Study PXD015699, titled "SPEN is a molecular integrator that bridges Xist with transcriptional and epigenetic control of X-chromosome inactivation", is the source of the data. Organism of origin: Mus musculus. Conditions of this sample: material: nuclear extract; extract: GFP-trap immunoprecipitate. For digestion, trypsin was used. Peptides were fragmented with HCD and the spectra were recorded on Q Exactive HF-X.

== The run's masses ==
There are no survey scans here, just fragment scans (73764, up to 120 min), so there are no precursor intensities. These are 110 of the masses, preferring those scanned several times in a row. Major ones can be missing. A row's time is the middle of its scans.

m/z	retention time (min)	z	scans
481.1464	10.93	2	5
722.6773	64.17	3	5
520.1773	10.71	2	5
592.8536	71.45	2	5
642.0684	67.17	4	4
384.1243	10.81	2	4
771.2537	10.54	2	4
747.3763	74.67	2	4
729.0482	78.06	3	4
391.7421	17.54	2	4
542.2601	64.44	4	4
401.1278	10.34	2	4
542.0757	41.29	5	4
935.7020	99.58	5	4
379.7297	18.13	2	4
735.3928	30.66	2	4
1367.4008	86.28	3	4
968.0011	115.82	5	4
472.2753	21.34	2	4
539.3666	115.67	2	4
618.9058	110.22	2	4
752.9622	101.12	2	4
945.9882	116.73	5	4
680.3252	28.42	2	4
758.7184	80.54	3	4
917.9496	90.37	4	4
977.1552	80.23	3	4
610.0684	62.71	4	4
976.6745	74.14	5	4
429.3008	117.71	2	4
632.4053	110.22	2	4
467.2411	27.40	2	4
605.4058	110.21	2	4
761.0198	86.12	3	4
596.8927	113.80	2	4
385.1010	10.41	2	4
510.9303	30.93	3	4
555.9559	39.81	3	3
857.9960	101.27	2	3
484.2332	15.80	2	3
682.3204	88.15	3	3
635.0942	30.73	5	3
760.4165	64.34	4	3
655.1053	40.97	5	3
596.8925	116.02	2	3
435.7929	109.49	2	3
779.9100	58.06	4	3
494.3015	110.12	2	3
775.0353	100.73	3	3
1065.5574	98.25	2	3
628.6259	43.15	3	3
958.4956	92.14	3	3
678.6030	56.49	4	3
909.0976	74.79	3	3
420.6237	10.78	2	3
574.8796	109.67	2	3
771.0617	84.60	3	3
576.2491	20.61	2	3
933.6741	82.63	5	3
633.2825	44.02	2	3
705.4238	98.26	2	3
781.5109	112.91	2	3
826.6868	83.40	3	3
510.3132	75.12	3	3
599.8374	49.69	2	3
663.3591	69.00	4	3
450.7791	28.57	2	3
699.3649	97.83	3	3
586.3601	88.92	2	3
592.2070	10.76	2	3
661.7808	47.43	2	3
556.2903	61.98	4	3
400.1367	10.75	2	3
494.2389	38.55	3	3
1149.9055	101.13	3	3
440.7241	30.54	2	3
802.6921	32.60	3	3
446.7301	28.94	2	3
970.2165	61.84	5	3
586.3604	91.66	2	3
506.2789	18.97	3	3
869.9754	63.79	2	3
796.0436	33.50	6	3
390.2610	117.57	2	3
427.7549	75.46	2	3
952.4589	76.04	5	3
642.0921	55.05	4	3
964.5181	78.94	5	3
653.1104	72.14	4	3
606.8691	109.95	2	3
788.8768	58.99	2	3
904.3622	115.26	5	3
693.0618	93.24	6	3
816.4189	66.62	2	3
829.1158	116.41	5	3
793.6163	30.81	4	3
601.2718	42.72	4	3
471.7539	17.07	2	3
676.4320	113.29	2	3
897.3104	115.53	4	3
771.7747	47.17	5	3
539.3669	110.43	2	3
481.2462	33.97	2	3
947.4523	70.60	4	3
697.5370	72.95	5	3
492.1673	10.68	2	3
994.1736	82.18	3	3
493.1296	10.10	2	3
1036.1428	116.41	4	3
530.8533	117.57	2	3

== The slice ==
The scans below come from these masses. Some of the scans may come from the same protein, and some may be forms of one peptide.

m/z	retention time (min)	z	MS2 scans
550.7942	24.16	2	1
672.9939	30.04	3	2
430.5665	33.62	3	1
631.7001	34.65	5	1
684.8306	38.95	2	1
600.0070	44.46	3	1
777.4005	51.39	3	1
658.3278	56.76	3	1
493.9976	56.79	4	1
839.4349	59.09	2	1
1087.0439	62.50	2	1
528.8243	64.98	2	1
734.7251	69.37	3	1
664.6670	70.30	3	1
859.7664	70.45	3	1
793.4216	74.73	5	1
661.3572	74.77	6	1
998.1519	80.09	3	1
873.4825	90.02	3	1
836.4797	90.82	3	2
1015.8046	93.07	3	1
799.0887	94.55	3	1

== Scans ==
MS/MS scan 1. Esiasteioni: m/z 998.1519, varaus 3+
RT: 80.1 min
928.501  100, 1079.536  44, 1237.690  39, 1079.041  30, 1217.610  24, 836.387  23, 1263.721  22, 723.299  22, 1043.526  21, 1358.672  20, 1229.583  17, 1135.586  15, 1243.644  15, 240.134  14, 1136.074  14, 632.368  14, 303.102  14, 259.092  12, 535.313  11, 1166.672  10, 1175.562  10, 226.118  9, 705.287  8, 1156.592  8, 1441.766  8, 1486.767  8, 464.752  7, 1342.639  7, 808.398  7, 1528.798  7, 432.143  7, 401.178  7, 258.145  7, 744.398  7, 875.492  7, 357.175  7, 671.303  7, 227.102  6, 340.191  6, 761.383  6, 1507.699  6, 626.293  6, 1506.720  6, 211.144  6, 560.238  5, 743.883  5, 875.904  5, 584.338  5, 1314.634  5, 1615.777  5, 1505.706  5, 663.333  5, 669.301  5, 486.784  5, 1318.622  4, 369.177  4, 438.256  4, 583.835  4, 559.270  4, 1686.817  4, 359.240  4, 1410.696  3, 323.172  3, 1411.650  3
Putative peptide: (ac)-MEEKYLPELMAEKDSLDPSFTHALR
Estimated confidence: 99%
Alternative assignments: none in contention
Matched peaks:
211.144 → internal LP
227.102 → internal PE
240.134 → internal EK-H2O
258.145 → internal EK
259.092 → internal EE
303.102 → b2
359.240 → y3
432.143 → b3
464.752 → y8^2+
560.238 → b4
671.303 → internal PELMAE
705.287 → b5-H2O
723.299 → b5
743.883 → y13^2+
808.398 → y14^2+
836.387 → b6
928.501 → y8
1043.526 → y9
1079.041 → y19^2+
1079.536 → y19^2+ M+1
1135.586 → y20^2+
1156.592 → y10
1175.562 → b9
1243.644 → y11
1358.672 → y12
1486.767 → y13
1686.817 → y15

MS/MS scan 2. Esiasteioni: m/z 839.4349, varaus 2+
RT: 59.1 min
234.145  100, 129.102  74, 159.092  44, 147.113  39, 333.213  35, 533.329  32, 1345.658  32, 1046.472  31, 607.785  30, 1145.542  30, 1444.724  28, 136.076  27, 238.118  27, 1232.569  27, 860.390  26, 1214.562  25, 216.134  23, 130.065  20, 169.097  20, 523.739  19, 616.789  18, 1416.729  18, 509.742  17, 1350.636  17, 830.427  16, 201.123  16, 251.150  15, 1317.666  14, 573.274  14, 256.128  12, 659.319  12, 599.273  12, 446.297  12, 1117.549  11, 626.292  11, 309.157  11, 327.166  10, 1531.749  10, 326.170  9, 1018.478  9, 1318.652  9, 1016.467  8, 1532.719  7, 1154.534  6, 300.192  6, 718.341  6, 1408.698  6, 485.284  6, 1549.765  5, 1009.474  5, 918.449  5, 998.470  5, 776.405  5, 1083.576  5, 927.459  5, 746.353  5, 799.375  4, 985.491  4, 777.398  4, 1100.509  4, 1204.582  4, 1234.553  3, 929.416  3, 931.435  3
Putative peptide: LREMESNWVSLVSK
Estimated confidence: 99%
Alternative assignments: none in contention
Matched peaks:
129.102 → y1-H2O
147.113 → y1
159.092 → immonium W
201.123 → internal SL
216.134 → y2-H2O
234.145 → y2
300.192 → internal VSL
333.213 → y3
446.297 → y4
523.739 → b8^2+
533.329 → y5
573.274 → b9^2+
607.785 → b10-H2O^2+
616.789 → b10^2+
659.319 → b5
746.353 → b6
830.427 → precursor-H2O^2+
860.390 → b7
1018.478 → a8
1046.472 → b8
1117.549 → a9
1145.542 → b9
1204.582 → a10
1214.562 → b10-H2O
1232.569 → b10
1317.666 → a11
1345.658 → b11
1416.729 → a12
1444.724 → b12
1531.749 → b13

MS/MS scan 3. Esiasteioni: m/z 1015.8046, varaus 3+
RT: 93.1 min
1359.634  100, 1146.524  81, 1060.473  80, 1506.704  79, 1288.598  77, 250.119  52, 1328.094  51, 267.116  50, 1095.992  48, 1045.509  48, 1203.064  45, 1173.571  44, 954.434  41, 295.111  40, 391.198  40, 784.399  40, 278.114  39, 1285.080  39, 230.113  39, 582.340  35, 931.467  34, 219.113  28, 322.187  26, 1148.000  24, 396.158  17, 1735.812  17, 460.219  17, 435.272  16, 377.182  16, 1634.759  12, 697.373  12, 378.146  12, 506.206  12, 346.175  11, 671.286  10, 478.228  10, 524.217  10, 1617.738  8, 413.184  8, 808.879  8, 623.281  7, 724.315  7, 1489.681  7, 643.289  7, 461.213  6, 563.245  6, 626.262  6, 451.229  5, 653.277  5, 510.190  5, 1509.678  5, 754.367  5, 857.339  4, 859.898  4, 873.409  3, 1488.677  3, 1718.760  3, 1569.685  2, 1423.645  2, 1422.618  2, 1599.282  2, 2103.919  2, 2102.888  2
Putative peptide: NYLSYLTAPDYSAFETDIMRNEFER
Estimated confidence: 90%
Alternative assignments: none in contention
Matched peaks:
250.119 → a2
278.114 → b2
391.198 → b3
451.229 → y3
460.219 → b4-H2O
478.228 → b4
563.245 → y4-NH3
623.281 → b5-H2O
754.367 → b6
954.434 → y15^2+
1060.473 → y17^2+
1095.992 → y18^2+
1146.524 → y19^2+
1203.064 → y20^2+
1328.094 → y22^2+
1422.618 → y11-NH3
1569.685 → y12-NH3
1718.760 → b15-NH3
1735.812 → b15
2102.888 → y17-NH3
Likely co-fragmented peptide: YMTQFADQNFSDFLFR (2+), giving b2 295.111, y2 322.187, b3 396.158, y3 435.272, b4 524.217, y4 582.340, b5 671.286, y6 784.399, y7 931.467, y8 1045.509, y9 1173.571, y10 1288.598, y11 1359.634, y12 1506.704, y13 1634.759

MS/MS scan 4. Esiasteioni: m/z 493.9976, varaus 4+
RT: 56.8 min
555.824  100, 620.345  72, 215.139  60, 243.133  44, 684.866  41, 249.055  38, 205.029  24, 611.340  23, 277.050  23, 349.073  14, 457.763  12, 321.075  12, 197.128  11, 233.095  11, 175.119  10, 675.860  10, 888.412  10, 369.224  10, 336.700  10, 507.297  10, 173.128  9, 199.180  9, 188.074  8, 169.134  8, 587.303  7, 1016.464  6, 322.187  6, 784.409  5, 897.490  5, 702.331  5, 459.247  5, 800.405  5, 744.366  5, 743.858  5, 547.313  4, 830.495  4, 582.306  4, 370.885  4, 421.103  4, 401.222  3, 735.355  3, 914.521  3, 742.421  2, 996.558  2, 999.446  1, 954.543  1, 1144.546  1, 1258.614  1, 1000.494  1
Putative peptide: MELLEVNKQWDQHFR
Estimated confidence: 90%
Alternative assignments: none in contention
Matched peaks:
175.119 → y1
233.095 → a2
322.187 → y2
459.247 → y3
587.303 → y4
702.331 → y5
735.355 → y11-NH3^2+
743.858 → y11^2+
744.366 → y11^2+ M+1
800.405 → y12^2+
888.412 → y6
999.446 → y7-NH3
1016.464 → y7
1144.546 → y8
1258.614 → y9

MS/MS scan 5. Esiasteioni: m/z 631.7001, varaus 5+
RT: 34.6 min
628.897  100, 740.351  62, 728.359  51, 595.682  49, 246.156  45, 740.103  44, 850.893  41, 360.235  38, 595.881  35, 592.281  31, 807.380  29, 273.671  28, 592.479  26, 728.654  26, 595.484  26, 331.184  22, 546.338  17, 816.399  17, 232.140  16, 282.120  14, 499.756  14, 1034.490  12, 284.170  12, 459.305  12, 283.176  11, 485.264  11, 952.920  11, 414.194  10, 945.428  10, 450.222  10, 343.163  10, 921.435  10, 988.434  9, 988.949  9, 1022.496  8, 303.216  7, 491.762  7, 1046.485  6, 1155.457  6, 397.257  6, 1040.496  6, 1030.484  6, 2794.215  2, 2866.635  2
Putative peptide: unidentified

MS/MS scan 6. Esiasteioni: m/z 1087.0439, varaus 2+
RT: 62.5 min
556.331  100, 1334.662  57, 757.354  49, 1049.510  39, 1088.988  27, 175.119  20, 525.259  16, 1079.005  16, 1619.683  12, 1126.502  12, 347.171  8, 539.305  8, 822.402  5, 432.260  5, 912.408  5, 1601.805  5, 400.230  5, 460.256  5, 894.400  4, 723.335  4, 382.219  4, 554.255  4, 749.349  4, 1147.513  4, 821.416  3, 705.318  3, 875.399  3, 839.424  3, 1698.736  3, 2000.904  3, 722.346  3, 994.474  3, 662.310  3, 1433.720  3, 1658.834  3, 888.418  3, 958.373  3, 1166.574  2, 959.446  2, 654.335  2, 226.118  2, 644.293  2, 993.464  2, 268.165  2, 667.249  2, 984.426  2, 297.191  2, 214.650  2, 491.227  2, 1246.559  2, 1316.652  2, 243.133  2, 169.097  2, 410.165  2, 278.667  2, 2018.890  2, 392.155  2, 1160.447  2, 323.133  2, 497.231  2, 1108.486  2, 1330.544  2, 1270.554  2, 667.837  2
Putative peptide: ELASNGPAVPATASSEIMASAAK
Estimated confidence: 90%
Alternative assignments: none in contention
Matched peaks:
226.118 → internal GPA
243.133 → b2
268.165 → internal PAV
497.231 → b5-H2O
554.255 → b6-H2O
667.837 → y14^2+
722.346 → b8-H2O
723.335 → b8-NH3
821.416 → b9-H2O
822.402 → b9-NH3
839.424 → b9
994.474 → y10
1166.574 → y12
1316.652 → y14-H2O
1334.662 → y14
1433.720 → y15
1601.805 → y17
1658.834 → y18
Likely co-fragmented peptide: AAFGISDSYVDGSSFDPQRR (2+), giving y1 175.119, b4 347.171, b5 460.256, y4 556.331, b7 662.310, b8 749.349, b9 912.408, y9 1049.510, b11 1126.502, b13 1270.554, b16 1619.683, b19 2000.904

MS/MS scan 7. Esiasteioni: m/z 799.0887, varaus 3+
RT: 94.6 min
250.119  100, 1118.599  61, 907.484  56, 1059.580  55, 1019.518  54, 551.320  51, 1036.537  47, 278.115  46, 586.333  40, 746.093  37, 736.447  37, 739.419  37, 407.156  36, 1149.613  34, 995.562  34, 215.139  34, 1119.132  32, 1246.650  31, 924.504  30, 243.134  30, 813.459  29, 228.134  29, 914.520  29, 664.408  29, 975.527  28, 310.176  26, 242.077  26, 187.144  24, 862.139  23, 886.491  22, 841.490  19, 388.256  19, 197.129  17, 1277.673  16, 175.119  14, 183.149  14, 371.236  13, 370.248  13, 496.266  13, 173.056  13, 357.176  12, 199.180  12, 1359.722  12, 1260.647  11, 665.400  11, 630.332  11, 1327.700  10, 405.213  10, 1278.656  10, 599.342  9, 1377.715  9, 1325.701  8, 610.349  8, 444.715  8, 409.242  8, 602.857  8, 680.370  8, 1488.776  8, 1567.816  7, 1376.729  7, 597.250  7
Putative peptide: NYEIERTIVQLENEIYQIK
Estimated confidence: 99%
Alternative assignments: none in contention
Matched peaks:
187.144 → internal TI-CO
197.129 → internal TI-H2O
215.139 → internal TI
228.134 → internal VQ
243.134 → internal EI
250.119 → a2
278.115 → b2
357.176 → internal LEN
370.248 → y3-H2O
371.236 → y3-NH3
388.256 → y3
405.213 → internal IYQ
407.156 → b3
444.715 → b7-H2O^2+
551.320 → y4
630.332 → y10-H2O^2+
664.408 → y5
680.370 → b11^2+
907.484 → y7
1019.518 → b8
1036.537 → y8
1059.580 → y17^2+
1118.599 → b9
1149.613 → y9
1246.650 → b10
1260.647 → y10-NH3
1277.673 → y10
1359.722 → b11
1376.729 → y11
1488.776 → b12

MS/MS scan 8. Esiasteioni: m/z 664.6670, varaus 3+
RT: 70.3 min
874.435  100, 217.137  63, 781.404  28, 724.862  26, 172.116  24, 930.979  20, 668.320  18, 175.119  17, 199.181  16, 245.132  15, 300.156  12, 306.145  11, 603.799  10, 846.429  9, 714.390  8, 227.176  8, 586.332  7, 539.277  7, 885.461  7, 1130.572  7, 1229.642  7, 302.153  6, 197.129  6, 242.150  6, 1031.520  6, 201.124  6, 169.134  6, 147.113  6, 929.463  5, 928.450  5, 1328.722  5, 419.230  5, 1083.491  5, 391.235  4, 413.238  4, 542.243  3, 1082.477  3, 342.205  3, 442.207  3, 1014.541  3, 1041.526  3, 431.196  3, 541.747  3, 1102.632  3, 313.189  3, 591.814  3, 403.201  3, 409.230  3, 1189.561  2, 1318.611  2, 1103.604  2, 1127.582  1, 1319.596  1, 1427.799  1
Putative peptide: MLGELLEESQMEASRLR
Estimated confidence: 99%
Alternative assignments: none in contention
Matched peaks:
175.119 → y1
199.181 → internal LL-CO
217.137 → a2
227.176 → internal LL
245.132 → b2
300.156 → internal LGE
302.153 → b3
403.201 → a4
413.238 → internal LGEL
431.196 → b4
539.277 → y9^2+
603.799 → y10^2+
668.320 → y11^2+
714.390 → y6-NH3
724.862 → y12^2+
781.404 → y13^2+
874.435 → y15^2+
930.979 → y16^2+
1189.561 → y10-NH3
1318.611 → y11-NH3

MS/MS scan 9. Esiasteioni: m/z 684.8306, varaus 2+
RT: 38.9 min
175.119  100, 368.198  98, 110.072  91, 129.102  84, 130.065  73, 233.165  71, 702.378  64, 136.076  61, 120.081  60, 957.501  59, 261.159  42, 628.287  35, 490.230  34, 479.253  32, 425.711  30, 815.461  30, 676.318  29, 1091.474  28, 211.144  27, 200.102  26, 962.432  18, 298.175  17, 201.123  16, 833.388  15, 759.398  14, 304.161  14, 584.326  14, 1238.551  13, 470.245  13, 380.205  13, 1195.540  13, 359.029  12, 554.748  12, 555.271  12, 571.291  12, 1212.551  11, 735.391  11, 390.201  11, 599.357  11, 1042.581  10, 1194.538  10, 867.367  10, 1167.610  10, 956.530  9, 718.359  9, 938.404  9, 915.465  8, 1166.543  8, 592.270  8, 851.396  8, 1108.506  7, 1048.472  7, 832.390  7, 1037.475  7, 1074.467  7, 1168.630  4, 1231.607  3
Putative peptide: IFEEDFQRER
Estimated confidence: 99%
Alternative assignments: none in contention
Matched peaks:
120.081 → immonium F
175.119 → y1
233.165 → a2
261.159 → b2
304.161 → y2
368.198 → y5^2+
390.201 → b3
425.711 → y6^2+
490.230 → y7^2+
554.748 → y8^2+
571.291 → y4-NH3
628.287 → y9^2+
676.318 → precursor-NH3^2+
718.359 → y5-NH3
735.391 → y5
833.388 → y6-NH3
962.432 → y7-NH3
1048.472 → b8-NH3
1091.474 → y8-NH3
1108.506 → y8
1166.543 → a9
1194.538 → b9
1195.540 → b9 M+1
1238.551 → y9-NH3
Likely co-fragmented peptide: GAAQNIIPASTGAAK (2+), giving b3 200.102, y8 702.378, y9 815.461, y11 1042.581

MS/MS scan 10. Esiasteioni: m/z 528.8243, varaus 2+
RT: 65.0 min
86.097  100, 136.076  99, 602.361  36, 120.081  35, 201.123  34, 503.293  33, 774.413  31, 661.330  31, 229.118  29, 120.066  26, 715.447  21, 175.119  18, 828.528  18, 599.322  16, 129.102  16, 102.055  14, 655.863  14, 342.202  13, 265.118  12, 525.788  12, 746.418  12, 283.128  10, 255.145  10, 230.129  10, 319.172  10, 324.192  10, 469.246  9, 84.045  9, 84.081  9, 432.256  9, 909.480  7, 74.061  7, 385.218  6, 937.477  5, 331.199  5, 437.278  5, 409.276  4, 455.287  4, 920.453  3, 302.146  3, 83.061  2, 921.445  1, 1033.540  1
Putative peptide: EVLLVALGSR
Estimated confidence: 99%
Alternative assignments: none in contention
Matched peaks:
84.045 → immonium E-H2O
86.097 → immonium L/I
102.055 → a1
175.119 → y1
201.123 → a2
229.118 → b2
302.146 → y3-NH3
319.172 → y3
324.192 → b3-H2O
342.202 → b3
432.256 → y4
437.278 → b4-H2O
455.287 → b4
503.293 → y5
602.361 → y6
715.447 → y7
828.528 → y8
Likely co-fragmented peptide: RIDFELYT (2+), giving y1 120.066, y2 283.128, b3 385.218, b5 661.330, b6 774.413, b7 937.477

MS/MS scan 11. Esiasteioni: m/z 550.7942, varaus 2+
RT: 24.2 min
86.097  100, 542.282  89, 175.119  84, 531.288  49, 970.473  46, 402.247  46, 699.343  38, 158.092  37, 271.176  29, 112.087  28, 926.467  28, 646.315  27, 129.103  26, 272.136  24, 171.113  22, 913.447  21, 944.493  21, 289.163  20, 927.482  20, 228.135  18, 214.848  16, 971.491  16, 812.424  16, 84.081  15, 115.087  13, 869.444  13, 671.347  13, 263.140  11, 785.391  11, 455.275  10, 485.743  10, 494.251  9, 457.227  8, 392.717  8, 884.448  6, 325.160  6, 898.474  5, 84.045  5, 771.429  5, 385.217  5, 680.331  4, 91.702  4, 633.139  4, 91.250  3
Putative peptide: LGGARDELGGR
Estimated confidence: 99%
Alternative assignments: none in contention
Matched peaks:
84.045 → immonium E-H2O
86.097 → immonium L/I
112.087 → immonium R-NH3
158.092 → y1-NH3
171.113 → b2
175.119 → y1
228.135 → b3
272.136 → y3-NH3
289.163 → y3
385.217 → y4-NH3
402.247 → y4
455.275 → b5
457.227 → y9-NH3^2+
485.743 → y10-NH3^2+
494.251 → y10^2+
531.288 → y5
542.282 → precursor-NH3^2+
646.315 → y6
671.347 → a7
699.343 → b7
785.391 → y7-NH3
812.424 → b8
869.444 → b9
898.474 → a10
913.447 → y9-NH3
926.467 → b10
970.473 → y10-NH3

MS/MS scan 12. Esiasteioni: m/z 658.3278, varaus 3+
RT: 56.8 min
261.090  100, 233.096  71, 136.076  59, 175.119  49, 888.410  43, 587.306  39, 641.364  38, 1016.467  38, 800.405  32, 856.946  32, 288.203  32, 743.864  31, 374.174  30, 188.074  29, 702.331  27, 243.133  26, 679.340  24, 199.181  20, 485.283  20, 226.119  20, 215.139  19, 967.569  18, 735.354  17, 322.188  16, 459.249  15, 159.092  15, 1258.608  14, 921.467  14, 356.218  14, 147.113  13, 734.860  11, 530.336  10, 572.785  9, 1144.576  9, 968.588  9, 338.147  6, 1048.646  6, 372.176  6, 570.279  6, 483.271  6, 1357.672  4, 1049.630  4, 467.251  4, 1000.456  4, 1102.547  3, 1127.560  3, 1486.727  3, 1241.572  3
Same neutral mass as scan 4, at another charge and at about the same time. The peaks in common include scan 4's y3, y4, y5, y6, y7, y9, y11^2+ and y12^2+.
Putative peptide: MELLEVNKQWDQHFR
Estimated confidence: 99%
Alternative assignments: none in contention
Matched peaks:
159.092 → immonium W
175.119 → y1
215.139 → internal EL-CO
233.096 → a2
243.133 → internal EL
261.090 → b2
322.188 → y2
356.218 → internal ELL
374.174 → b3
459.249 → y3
570.279 → y4-NH3
572.785 → y8^2+
587.306 → y4
679.340 → y10^2+
702.331 → y5
734.860 → y11-H2O^2+
735.354 → y11-NH3^2+
743.864 → y11^2+
800.405 → y12^2+
856.946 → y13^2+
888.410 → y6
921.467 → y14^2+
1016.467 → y7
1144.576 → y8
1241.572 → y9-NH3
1258.608 → y9
1357.672 → y10
1486.727 → y11

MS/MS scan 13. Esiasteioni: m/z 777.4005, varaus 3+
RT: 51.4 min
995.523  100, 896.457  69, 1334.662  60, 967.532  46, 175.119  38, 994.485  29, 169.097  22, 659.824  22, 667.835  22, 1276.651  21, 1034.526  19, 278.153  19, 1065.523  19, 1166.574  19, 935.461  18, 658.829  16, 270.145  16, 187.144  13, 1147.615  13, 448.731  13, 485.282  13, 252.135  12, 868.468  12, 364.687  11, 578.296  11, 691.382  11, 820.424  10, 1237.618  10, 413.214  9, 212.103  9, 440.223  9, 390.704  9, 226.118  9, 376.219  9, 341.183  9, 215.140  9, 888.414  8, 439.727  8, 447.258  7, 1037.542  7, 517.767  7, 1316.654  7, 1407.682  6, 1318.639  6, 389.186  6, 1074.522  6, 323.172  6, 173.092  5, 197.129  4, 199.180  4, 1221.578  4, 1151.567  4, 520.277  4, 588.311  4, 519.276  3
Putative peptide: RELASNGPAVPATASSEIMASAAK as its M+1 isotope
Estimated confidence: 99%
Alternative assignments: none in contention
Matched peaks:
169.097 → internal PA
173.092 → internal AT
197.129 → internal VP
226.118 → internal GPA
252.135 → internal PAT-H2O
270.145 → internal PAT
341.183 → internal PATA
364.687 → b7^2+
376.219 → y4
413.214 → b8^2+
439.727 → b9-H2O^2+
440.223 → b9-NH3^2+
447.258 → y5
448.731 → b9^2+
578.296 → y6
658.829 → y14-H2O^2+
667.835 → y14^2+
691.382 → y7
820.424 → y8
868.468 → a9
896.457 → b9
967.532 → a10
994.485 → y10
995.523 → b10
1065.523 → y11
1166.574 → y12
1237.618 → y13
1316.654 → y14-H2O
1334.662 → y14

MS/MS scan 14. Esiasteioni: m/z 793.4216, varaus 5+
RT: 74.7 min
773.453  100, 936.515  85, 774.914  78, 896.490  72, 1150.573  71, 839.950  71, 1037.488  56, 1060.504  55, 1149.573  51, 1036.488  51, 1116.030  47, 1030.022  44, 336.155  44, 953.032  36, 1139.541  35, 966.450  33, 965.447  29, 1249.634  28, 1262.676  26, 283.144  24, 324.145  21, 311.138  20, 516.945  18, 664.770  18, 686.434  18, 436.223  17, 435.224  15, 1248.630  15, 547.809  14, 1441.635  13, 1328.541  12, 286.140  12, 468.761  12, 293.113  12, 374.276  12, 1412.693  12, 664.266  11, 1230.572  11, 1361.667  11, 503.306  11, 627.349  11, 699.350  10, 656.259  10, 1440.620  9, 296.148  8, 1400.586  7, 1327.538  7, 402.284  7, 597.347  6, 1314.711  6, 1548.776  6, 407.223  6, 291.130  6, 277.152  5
Putative peptide: QSRPYLLVHVDQELLIYEAFPHDSQLGQGNLKVR
Estimated confidence: 90%
Alternative assignments: none in contention
Matched peaks:
402.284 → y3
516.945 → y14^3+
547.809 → b9^2+
597.347 → b10^2+
686.434 → y6
774.914 → y14^2+
839.950 → b14^2+
896.490 → b15^2+
953.032 → b16^2+
1030.022 → y18^2+
1314.711 → y12
1548.776 → b13-NH3

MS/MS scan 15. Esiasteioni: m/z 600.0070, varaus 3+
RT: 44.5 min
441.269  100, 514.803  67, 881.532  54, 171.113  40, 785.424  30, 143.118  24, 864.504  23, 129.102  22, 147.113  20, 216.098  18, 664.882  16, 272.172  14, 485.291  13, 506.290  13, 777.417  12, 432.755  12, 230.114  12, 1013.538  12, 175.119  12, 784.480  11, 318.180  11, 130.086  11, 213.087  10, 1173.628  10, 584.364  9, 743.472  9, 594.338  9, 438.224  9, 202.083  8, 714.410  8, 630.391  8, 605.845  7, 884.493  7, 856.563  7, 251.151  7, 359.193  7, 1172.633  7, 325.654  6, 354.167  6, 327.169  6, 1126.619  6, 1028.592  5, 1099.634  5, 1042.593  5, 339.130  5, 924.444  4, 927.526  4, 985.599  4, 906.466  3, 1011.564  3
Putative peptide: QELVTQNELLKQQVK
Estimated confidence: 99%
Alternative assignments: none in contention
Matched peaks:
129.102 → y1-H2O
130.086 → y1-NH3
147.113 → y1
230.114 → a2
354.167 → b3-NH3
594.338 → precursor-NH3^3+
605.845 → y10-NH3^2+
630.391 → y5
664.882 → y11^2+
714.410 → y12^2+
743.472 → y6
856.563 → y7
924.444 → b8-H2O
985.599 → y8
1099.634 → y9

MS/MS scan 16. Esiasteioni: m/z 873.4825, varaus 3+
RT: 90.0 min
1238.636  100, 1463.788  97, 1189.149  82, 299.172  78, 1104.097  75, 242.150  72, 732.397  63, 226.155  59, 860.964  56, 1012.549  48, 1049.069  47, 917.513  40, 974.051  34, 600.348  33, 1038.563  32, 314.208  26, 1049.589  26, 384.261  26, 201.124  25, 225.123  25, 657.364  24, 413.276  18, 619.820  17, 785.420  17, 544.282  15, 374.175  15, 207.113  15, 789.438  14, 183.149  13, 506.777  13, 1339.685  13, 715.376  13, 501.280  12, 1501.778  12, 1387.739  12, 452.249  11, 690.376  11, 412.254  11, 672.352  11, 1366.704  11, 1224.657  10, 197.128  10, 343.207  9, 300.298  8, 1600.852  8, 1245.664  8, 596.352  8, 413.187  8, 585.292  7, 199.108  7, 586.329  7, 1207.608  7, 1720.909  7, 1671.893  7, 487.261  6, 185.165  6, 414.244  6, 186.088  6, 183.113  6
Putative peptide: LQGIMELLGSIPKPEPVTDVSAPAR
Estimated confidence: 99%
Alternative assignments: none in contention
Matched peaks:
183.113 → internal SI-H2O
186.088 → internal QG
197.128 → internal PV
201.124 → internal SI
225.123 → b2-NH3
226.155 → internal PK
242.150 → b2
299.172 → b3
343.207 → y3
374.175 → internal IME
384.261 → a4
412.254 → b4
414.244 → y4
452.249 → internal PKPE
487.261 → internal IMEL
501.280 → y5
506.777 → y10^2+
600.348 → y6
619.820 → y12^2+
715.376 → y7
732.397 → y14^2+
785.420 → b7
860.964 → y17^2+
917.513 → y18^2+
974.051 → y19^2+
1012.549 → y10
1038.563 → y20^2+
1104.097 → y21^2+
1189.149 → y23^2+
1238.636 → y12
1463.788 → y14
1720.909 → y17

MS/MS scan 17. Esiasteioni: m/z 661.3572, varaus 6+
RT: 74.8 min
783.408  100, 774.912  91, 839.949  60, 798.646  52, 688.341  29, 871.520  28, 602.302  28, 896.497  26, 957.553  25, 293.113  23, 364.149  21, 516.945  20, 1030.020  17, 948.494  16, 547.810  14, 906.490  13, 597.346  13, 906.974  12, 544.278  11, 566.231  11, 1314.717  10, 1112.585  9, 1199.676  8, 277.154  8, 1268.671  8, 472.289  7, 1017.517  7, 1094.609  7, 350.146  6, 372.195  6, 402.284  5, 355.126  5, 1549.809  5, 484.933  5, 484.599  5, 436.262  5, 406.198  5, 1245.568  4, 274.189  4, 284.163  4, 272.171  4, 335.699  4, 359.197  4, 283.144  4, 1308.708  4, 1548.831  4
Same neutral mass as scan 14, at another charge and at about the same time. Shared peaks include scan 14's b10^2+, b14^2+, b15^2+, y3, y12, y14^2+, y14^3+ and y18^2+.
Putative peptide: QSRPYLLVHVDQELLIYEAFPHDSQLGQGNLKVR
Estimated confidence: 99%
Alternative assignments: none in contention
Matched peaks:
272.171 → y7^3+
274.189 → y2
277.154 → internal YL
293.113 → internal YE
350.146 → internal PHD
364.149 → internal YEA
372.195 → b3
402.284 → y3
406.198 → internal IYE
436.262 → y8^2+
484.599 → y13^3+
484.933 → y13^3+ M+1
516.945 → y14^3+
547.810 → b9^2+
597.346 → b10^2+
774.912 → y14^2+
783.408 → b13^2+
839.949 → b14^2+
871.520 → y8
896.497 → b15^2+
948.494 → y17^2+
957.553 → b8
1030.020 → y18^2+
1094.609 → b9
1199.676 → y11
1308.708 → b11
1314.717 → y12
1548.831 → y14

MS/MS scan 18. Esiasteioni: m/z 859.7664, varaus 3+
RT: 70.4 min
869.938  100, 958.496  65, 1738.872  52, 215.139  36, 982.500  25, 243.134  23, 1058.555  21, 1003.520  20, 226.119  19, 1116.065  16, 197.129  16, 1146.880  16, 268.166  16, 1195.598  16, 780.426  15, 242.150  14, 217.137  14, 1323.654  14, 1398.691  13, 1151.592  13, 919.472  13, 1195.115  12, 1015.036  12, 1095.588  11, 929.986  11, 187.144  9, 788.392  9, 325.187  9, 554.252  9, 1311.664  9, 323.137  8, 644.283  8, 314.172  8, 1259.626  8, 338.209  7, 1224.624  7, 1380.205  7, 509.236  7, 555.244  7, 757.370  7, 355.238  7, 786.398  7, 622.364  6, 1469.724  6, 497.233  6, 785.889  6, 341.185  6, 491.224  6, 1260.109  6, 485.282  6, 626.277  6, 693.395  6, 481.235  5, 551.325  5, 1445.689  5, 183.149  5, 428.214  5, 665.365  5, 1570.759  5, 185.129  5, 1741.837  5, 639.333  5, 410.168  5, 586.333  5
Relative to scan 6, the neutral mass is about 404.20 Da heavier. Shared peaks include scan 6's b2. Shifted by that mass, divided by the ion's charge: that scan's y10 to 1398.691 (y13 here), y12 to 1570.759 (y15 here), y14 to 1738.872 (y17 here), y14^2+ to 869.938 (y17^2+ here).
Putative peptide: ELASNGPAVPATASSEIMASAAKEFK
Estimated confidence: 99%
Alternative assignments: none in contention
Matched peaks:
185.129 → internal LA
197.129 → internal VP
215.139 → a2
226.119 → internal GPA
243.134 → b2
268.166 → internal PAV
314.172 → b3
325.187 → internal GPAV
341.185 → internal PATA
428.214 → internal PATAS
497.233 → b5-H2O
551.325 → y4
554.252 → b6-H2O
555.244 → b6-NH3
622.364 → y5
693.395 → y6
780.426 → y7
785.889 → y15^2+
786.398 → y15^2+ M+1
869.938 → y17^2+
919.472 → y18^2+
982.500 → y9
1003.520 → y20^2+
1095.588 → y10
1224.624 → y11
1311.664 → y12
1398.691 → y13
1469.724 → y14
1570.759 → y15
1738.872 → y17

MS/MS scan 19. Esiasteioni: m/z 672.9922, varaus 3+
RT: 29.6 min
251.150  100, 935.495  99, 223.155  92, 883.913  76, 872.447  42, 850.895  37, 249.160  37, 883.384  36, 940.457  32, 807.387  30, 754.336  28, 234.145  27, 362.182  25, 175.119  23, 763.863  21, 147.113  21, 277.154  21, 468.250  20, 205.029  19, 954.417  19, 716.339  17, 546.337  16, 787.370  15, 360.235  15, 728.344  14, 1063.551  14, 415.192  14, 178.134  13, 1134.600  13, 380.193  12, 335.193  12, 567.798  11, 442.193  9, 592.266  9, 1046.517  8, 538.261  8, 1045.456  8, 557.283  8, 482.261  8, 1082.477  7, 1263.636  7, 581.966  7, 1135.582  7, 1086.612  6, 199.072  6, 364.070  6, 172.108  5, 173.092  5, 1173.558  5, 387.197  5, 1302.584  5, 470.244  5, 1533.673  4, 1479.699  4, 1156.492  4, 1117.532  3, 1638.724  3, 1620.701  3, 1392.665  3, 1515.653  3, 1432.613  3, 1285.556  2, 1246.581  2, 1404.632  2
Putative peptide: HLEGTSEEAQPAREFTSK
Estimated confidence: 99%
Alternative assignments: none in contention
Matched peaks:
147.113 → y1
223.155 → a2
234.145 → y2
251.150 → b2
335.193 → y3
362.182 → b3-H2O
380.193 → b3
442.193 → b8^2+
468.250 → y8^2+
482.261 → y4
538.261 → b5
567.798 → y10^2+
754.336 → b7
883.384 → b8
883.913 → y16^2+
935.495 → y8
940.457 → y17^2+
954.417 → b9
1046.517 → y9-NH3
1063.551 → y9
1082.477 → b10
1134.600 → y10
1263.636 → y11
1392.665 → y12
1479.699 → y13

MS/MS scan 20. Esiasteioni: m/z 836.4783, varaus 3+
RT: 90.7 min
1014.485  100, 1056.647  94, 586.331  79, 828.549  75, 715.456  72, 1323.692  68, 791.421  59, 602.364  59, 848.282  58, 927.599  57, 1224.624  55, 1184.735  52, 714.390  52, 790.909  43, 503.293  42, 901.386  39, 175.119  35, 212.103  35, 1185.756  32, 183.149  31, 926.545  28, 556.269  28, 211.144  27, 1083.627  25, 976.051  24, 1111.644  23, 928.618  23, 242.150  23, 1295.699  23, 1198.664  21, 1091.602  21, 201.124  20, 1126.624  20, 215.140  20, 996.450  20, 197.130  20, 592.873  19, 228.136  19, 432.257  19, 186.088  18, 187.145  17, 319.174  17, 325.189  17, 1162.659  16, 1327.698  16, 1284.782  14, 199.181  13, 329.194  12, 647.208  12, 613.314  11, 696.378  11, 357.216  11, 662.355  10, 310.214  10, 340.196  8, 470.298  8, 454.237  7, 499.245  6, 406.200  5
Against scan 10, the neutral mass is about 1450.78 Da heavier. Shared peaks include that scan's y1, y3, y4, y5, y6 and y7.
Putative peptide: EEATRQGELPLVKEVLLVALGSR
Estimated confidence: 99%
Alternative assignments: none in contention
Matched peaks:
175.119 → y1
183.149 → internal LP-CO
186.088 → internal QG
211.144 → internal LP
242.150 → internal ALG
310.214 → internal PLV
319.174 → y3
329.194 → internal ATR
357.216 → internal VKE
432.257 → y4
470.298 → internal LVKE
503.293 → y5
556.269 → b10^2+
592.873 → y11^2+
602.364 → y6
662.355 → b12^2+
715.456 → y7
790.909 → b14^2+
927.599 → y9
1014.485 → b9
1056.647 → y10
1184.735 → y11
1224.624 → b11
1295.699 → a12
1323.692 → b12

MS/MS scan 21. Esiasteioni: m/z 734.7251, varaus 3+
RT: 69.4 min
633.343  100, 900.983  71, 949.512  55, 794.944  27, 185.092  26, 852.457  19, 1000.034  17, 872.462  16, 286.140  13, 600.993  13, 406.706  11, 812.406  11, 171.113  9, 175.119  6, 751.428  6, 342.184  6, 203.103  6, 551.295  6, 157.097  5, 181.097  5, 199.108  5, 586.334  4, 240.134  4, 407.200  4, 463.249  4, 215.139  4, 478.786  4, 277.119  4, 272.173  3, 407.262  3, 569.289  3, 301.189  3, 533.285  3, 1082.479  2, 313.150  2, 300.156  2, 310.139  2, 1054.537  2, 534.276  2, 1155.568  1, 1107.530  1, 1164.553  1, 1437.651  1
Putative peptide: TTTPPDSGVLFEGLGISTRPR as its M+1 isotope
Estimated confidence: 90%
Alternative assignments: none in contention
Matched peaks:
157.097 → internal GV
171.113 → internal GL
175.119 → y1
181.097 → internal TP-H2O
185.092 → b2-H2O
199.108 → internal TP
203.103 → b2
272.173 → y2
277.119 → internal FE
286.140 → b3-H2O
300.156 → internal TTP
310.139 → internal PPD
478.786 → y9^2+
569.289 → internal PDSGVL
633.343 → y18^3+
751.428 → y14^2+
794.944 → y15^2+
852.457 → y16^2+
900.983 → y17^2+
949.512 → y18^2+
1000.034 → y19^2+

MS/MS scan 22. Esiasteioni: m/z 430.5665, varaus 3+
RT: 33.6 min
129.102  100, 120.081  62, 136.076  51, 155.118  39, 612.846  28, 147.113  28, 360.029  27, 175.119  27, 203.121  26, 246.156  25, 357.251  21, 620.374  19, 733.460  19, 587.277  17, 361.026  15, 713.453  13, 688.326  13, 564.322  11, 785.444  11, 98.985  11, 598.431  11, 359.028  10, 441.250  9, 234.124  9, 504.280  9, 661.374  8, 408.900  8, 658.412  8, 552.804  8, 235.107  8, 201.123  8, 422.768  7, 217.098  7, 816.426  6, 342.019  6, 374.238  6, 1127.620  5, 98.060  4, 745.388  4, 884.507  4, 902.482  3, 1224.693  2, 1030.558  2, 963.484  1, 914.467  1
Putative peptide: IVNFKTPEDAR
Estimated confidence: 99%
Alternative assignments: none in contention
Matched peaks:
120.081 → immonium F
175.119 → y1
246.156 → y2
587.277 → y5
688.326 → y6
816.426 → y7
963.484 → y8
Likely co-fragmented peptide: FDKLPIK (2+), giving y1 147.113, y3 357.251, b4 504.280, y5 598.431, y6 713.453

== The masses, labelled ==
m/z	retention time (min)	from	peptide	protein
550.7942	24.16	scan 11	LGGARDELGGR	Cpsf1
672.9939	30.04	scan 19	HLEGTSEEAQPAREFTSK	Topors
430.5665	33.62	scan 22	IVNFKTPEDAR	Vps13a
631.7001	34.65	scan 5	unassigned	-
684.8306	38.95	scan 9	IFEEDFQRER	Tnip1
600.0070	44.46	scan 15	QELVTQNELLKQQVK	Tnip1
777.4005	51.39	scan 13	RELASNGPAVPATASSEIMASAAK as its M+1 isotope	Topors
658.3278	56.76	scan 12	MELLEVNKQWDQHFR	Tnip1
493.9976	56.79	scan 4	MELLEVNKQWDQHFR	Tnip1
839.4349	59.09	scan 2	LREMESNWVSLVSK	Bcas2
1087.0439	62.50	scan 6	ELASNGPAVPATASSEIMASAAK	Topors
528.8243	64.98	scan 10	EVLLVALGSR	Cpsf1
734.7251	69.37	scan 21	TTTPPDSGVLFEGLGISTRPR as its M+1 isotope	Topors
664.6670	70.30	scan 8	MLGELLEESQMEASRLR	Tnip1
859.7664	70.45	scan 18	ELASNGPAVPATASSEIMASAAKEFK	Topors
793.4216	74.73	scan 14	QSRPYLLVHVDQELLIYEAFPHDSQLGQGNLKVR	Cpsf1
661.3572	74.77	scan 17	QSRPYLLVHVDQELLIYEAFPHDSQLGQGNLKVR	Cpsf1
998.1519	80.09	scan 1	(ac)-MEEKYLPELMAEKDSLDPSFTHALR	Khdrbs3
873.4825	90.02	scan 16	LQGIMELLGSIPKPEPVTDVSAPAR	Vps13a
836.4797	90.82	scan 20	EEATRQGELPLVKEVLLVALGSR	Cpsf1
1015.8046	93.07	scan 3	NYLSYLTAPDYSAFETDIMRNEFER	Bcas2
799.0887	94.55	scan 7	NYEIERTIVQLENEIYQIK	Bcas2

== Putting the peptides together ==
- Scans 2, 3 and 7: 3 peptides of Pre-mRNA-splicing factor SPF27 (Bcas2, Q9D287). These scans cover residues 48-72 and 178-210 of its 225 residues.
- Scans 4, 8, 9, 12 and 15: 4 peptides of TNFAIP3-interacting protein 1 (Tnip1, Q9WUU8). These scans cover residues 44-60, 324-338 and 466-490 of its 647 residues.
- Scans 6, 13, 18, 19 and 21: 5 peptides of E3 ubiquitin-protein ligase Topors (Topors, Q80Z37). These scans cover residues 51-77, 205-225 and 801-818 of its 1033 residues.
- Scans 10, 11, 14, 17 and 20: 4 peptides of Cleavage and polyadenylation specificity factor subunit 1 (Cpsf1, Q9EPU4). These scans cover residues 712-722 and 833-889 of its 1441 residues.
- Scans 16 and 22: 2 peptides of Intermembrane lipid transfer protein VPS13A (Vps13a, Q5H8C4). These scans cover residues 780-804 and 3140-3150 of its 3166 residues.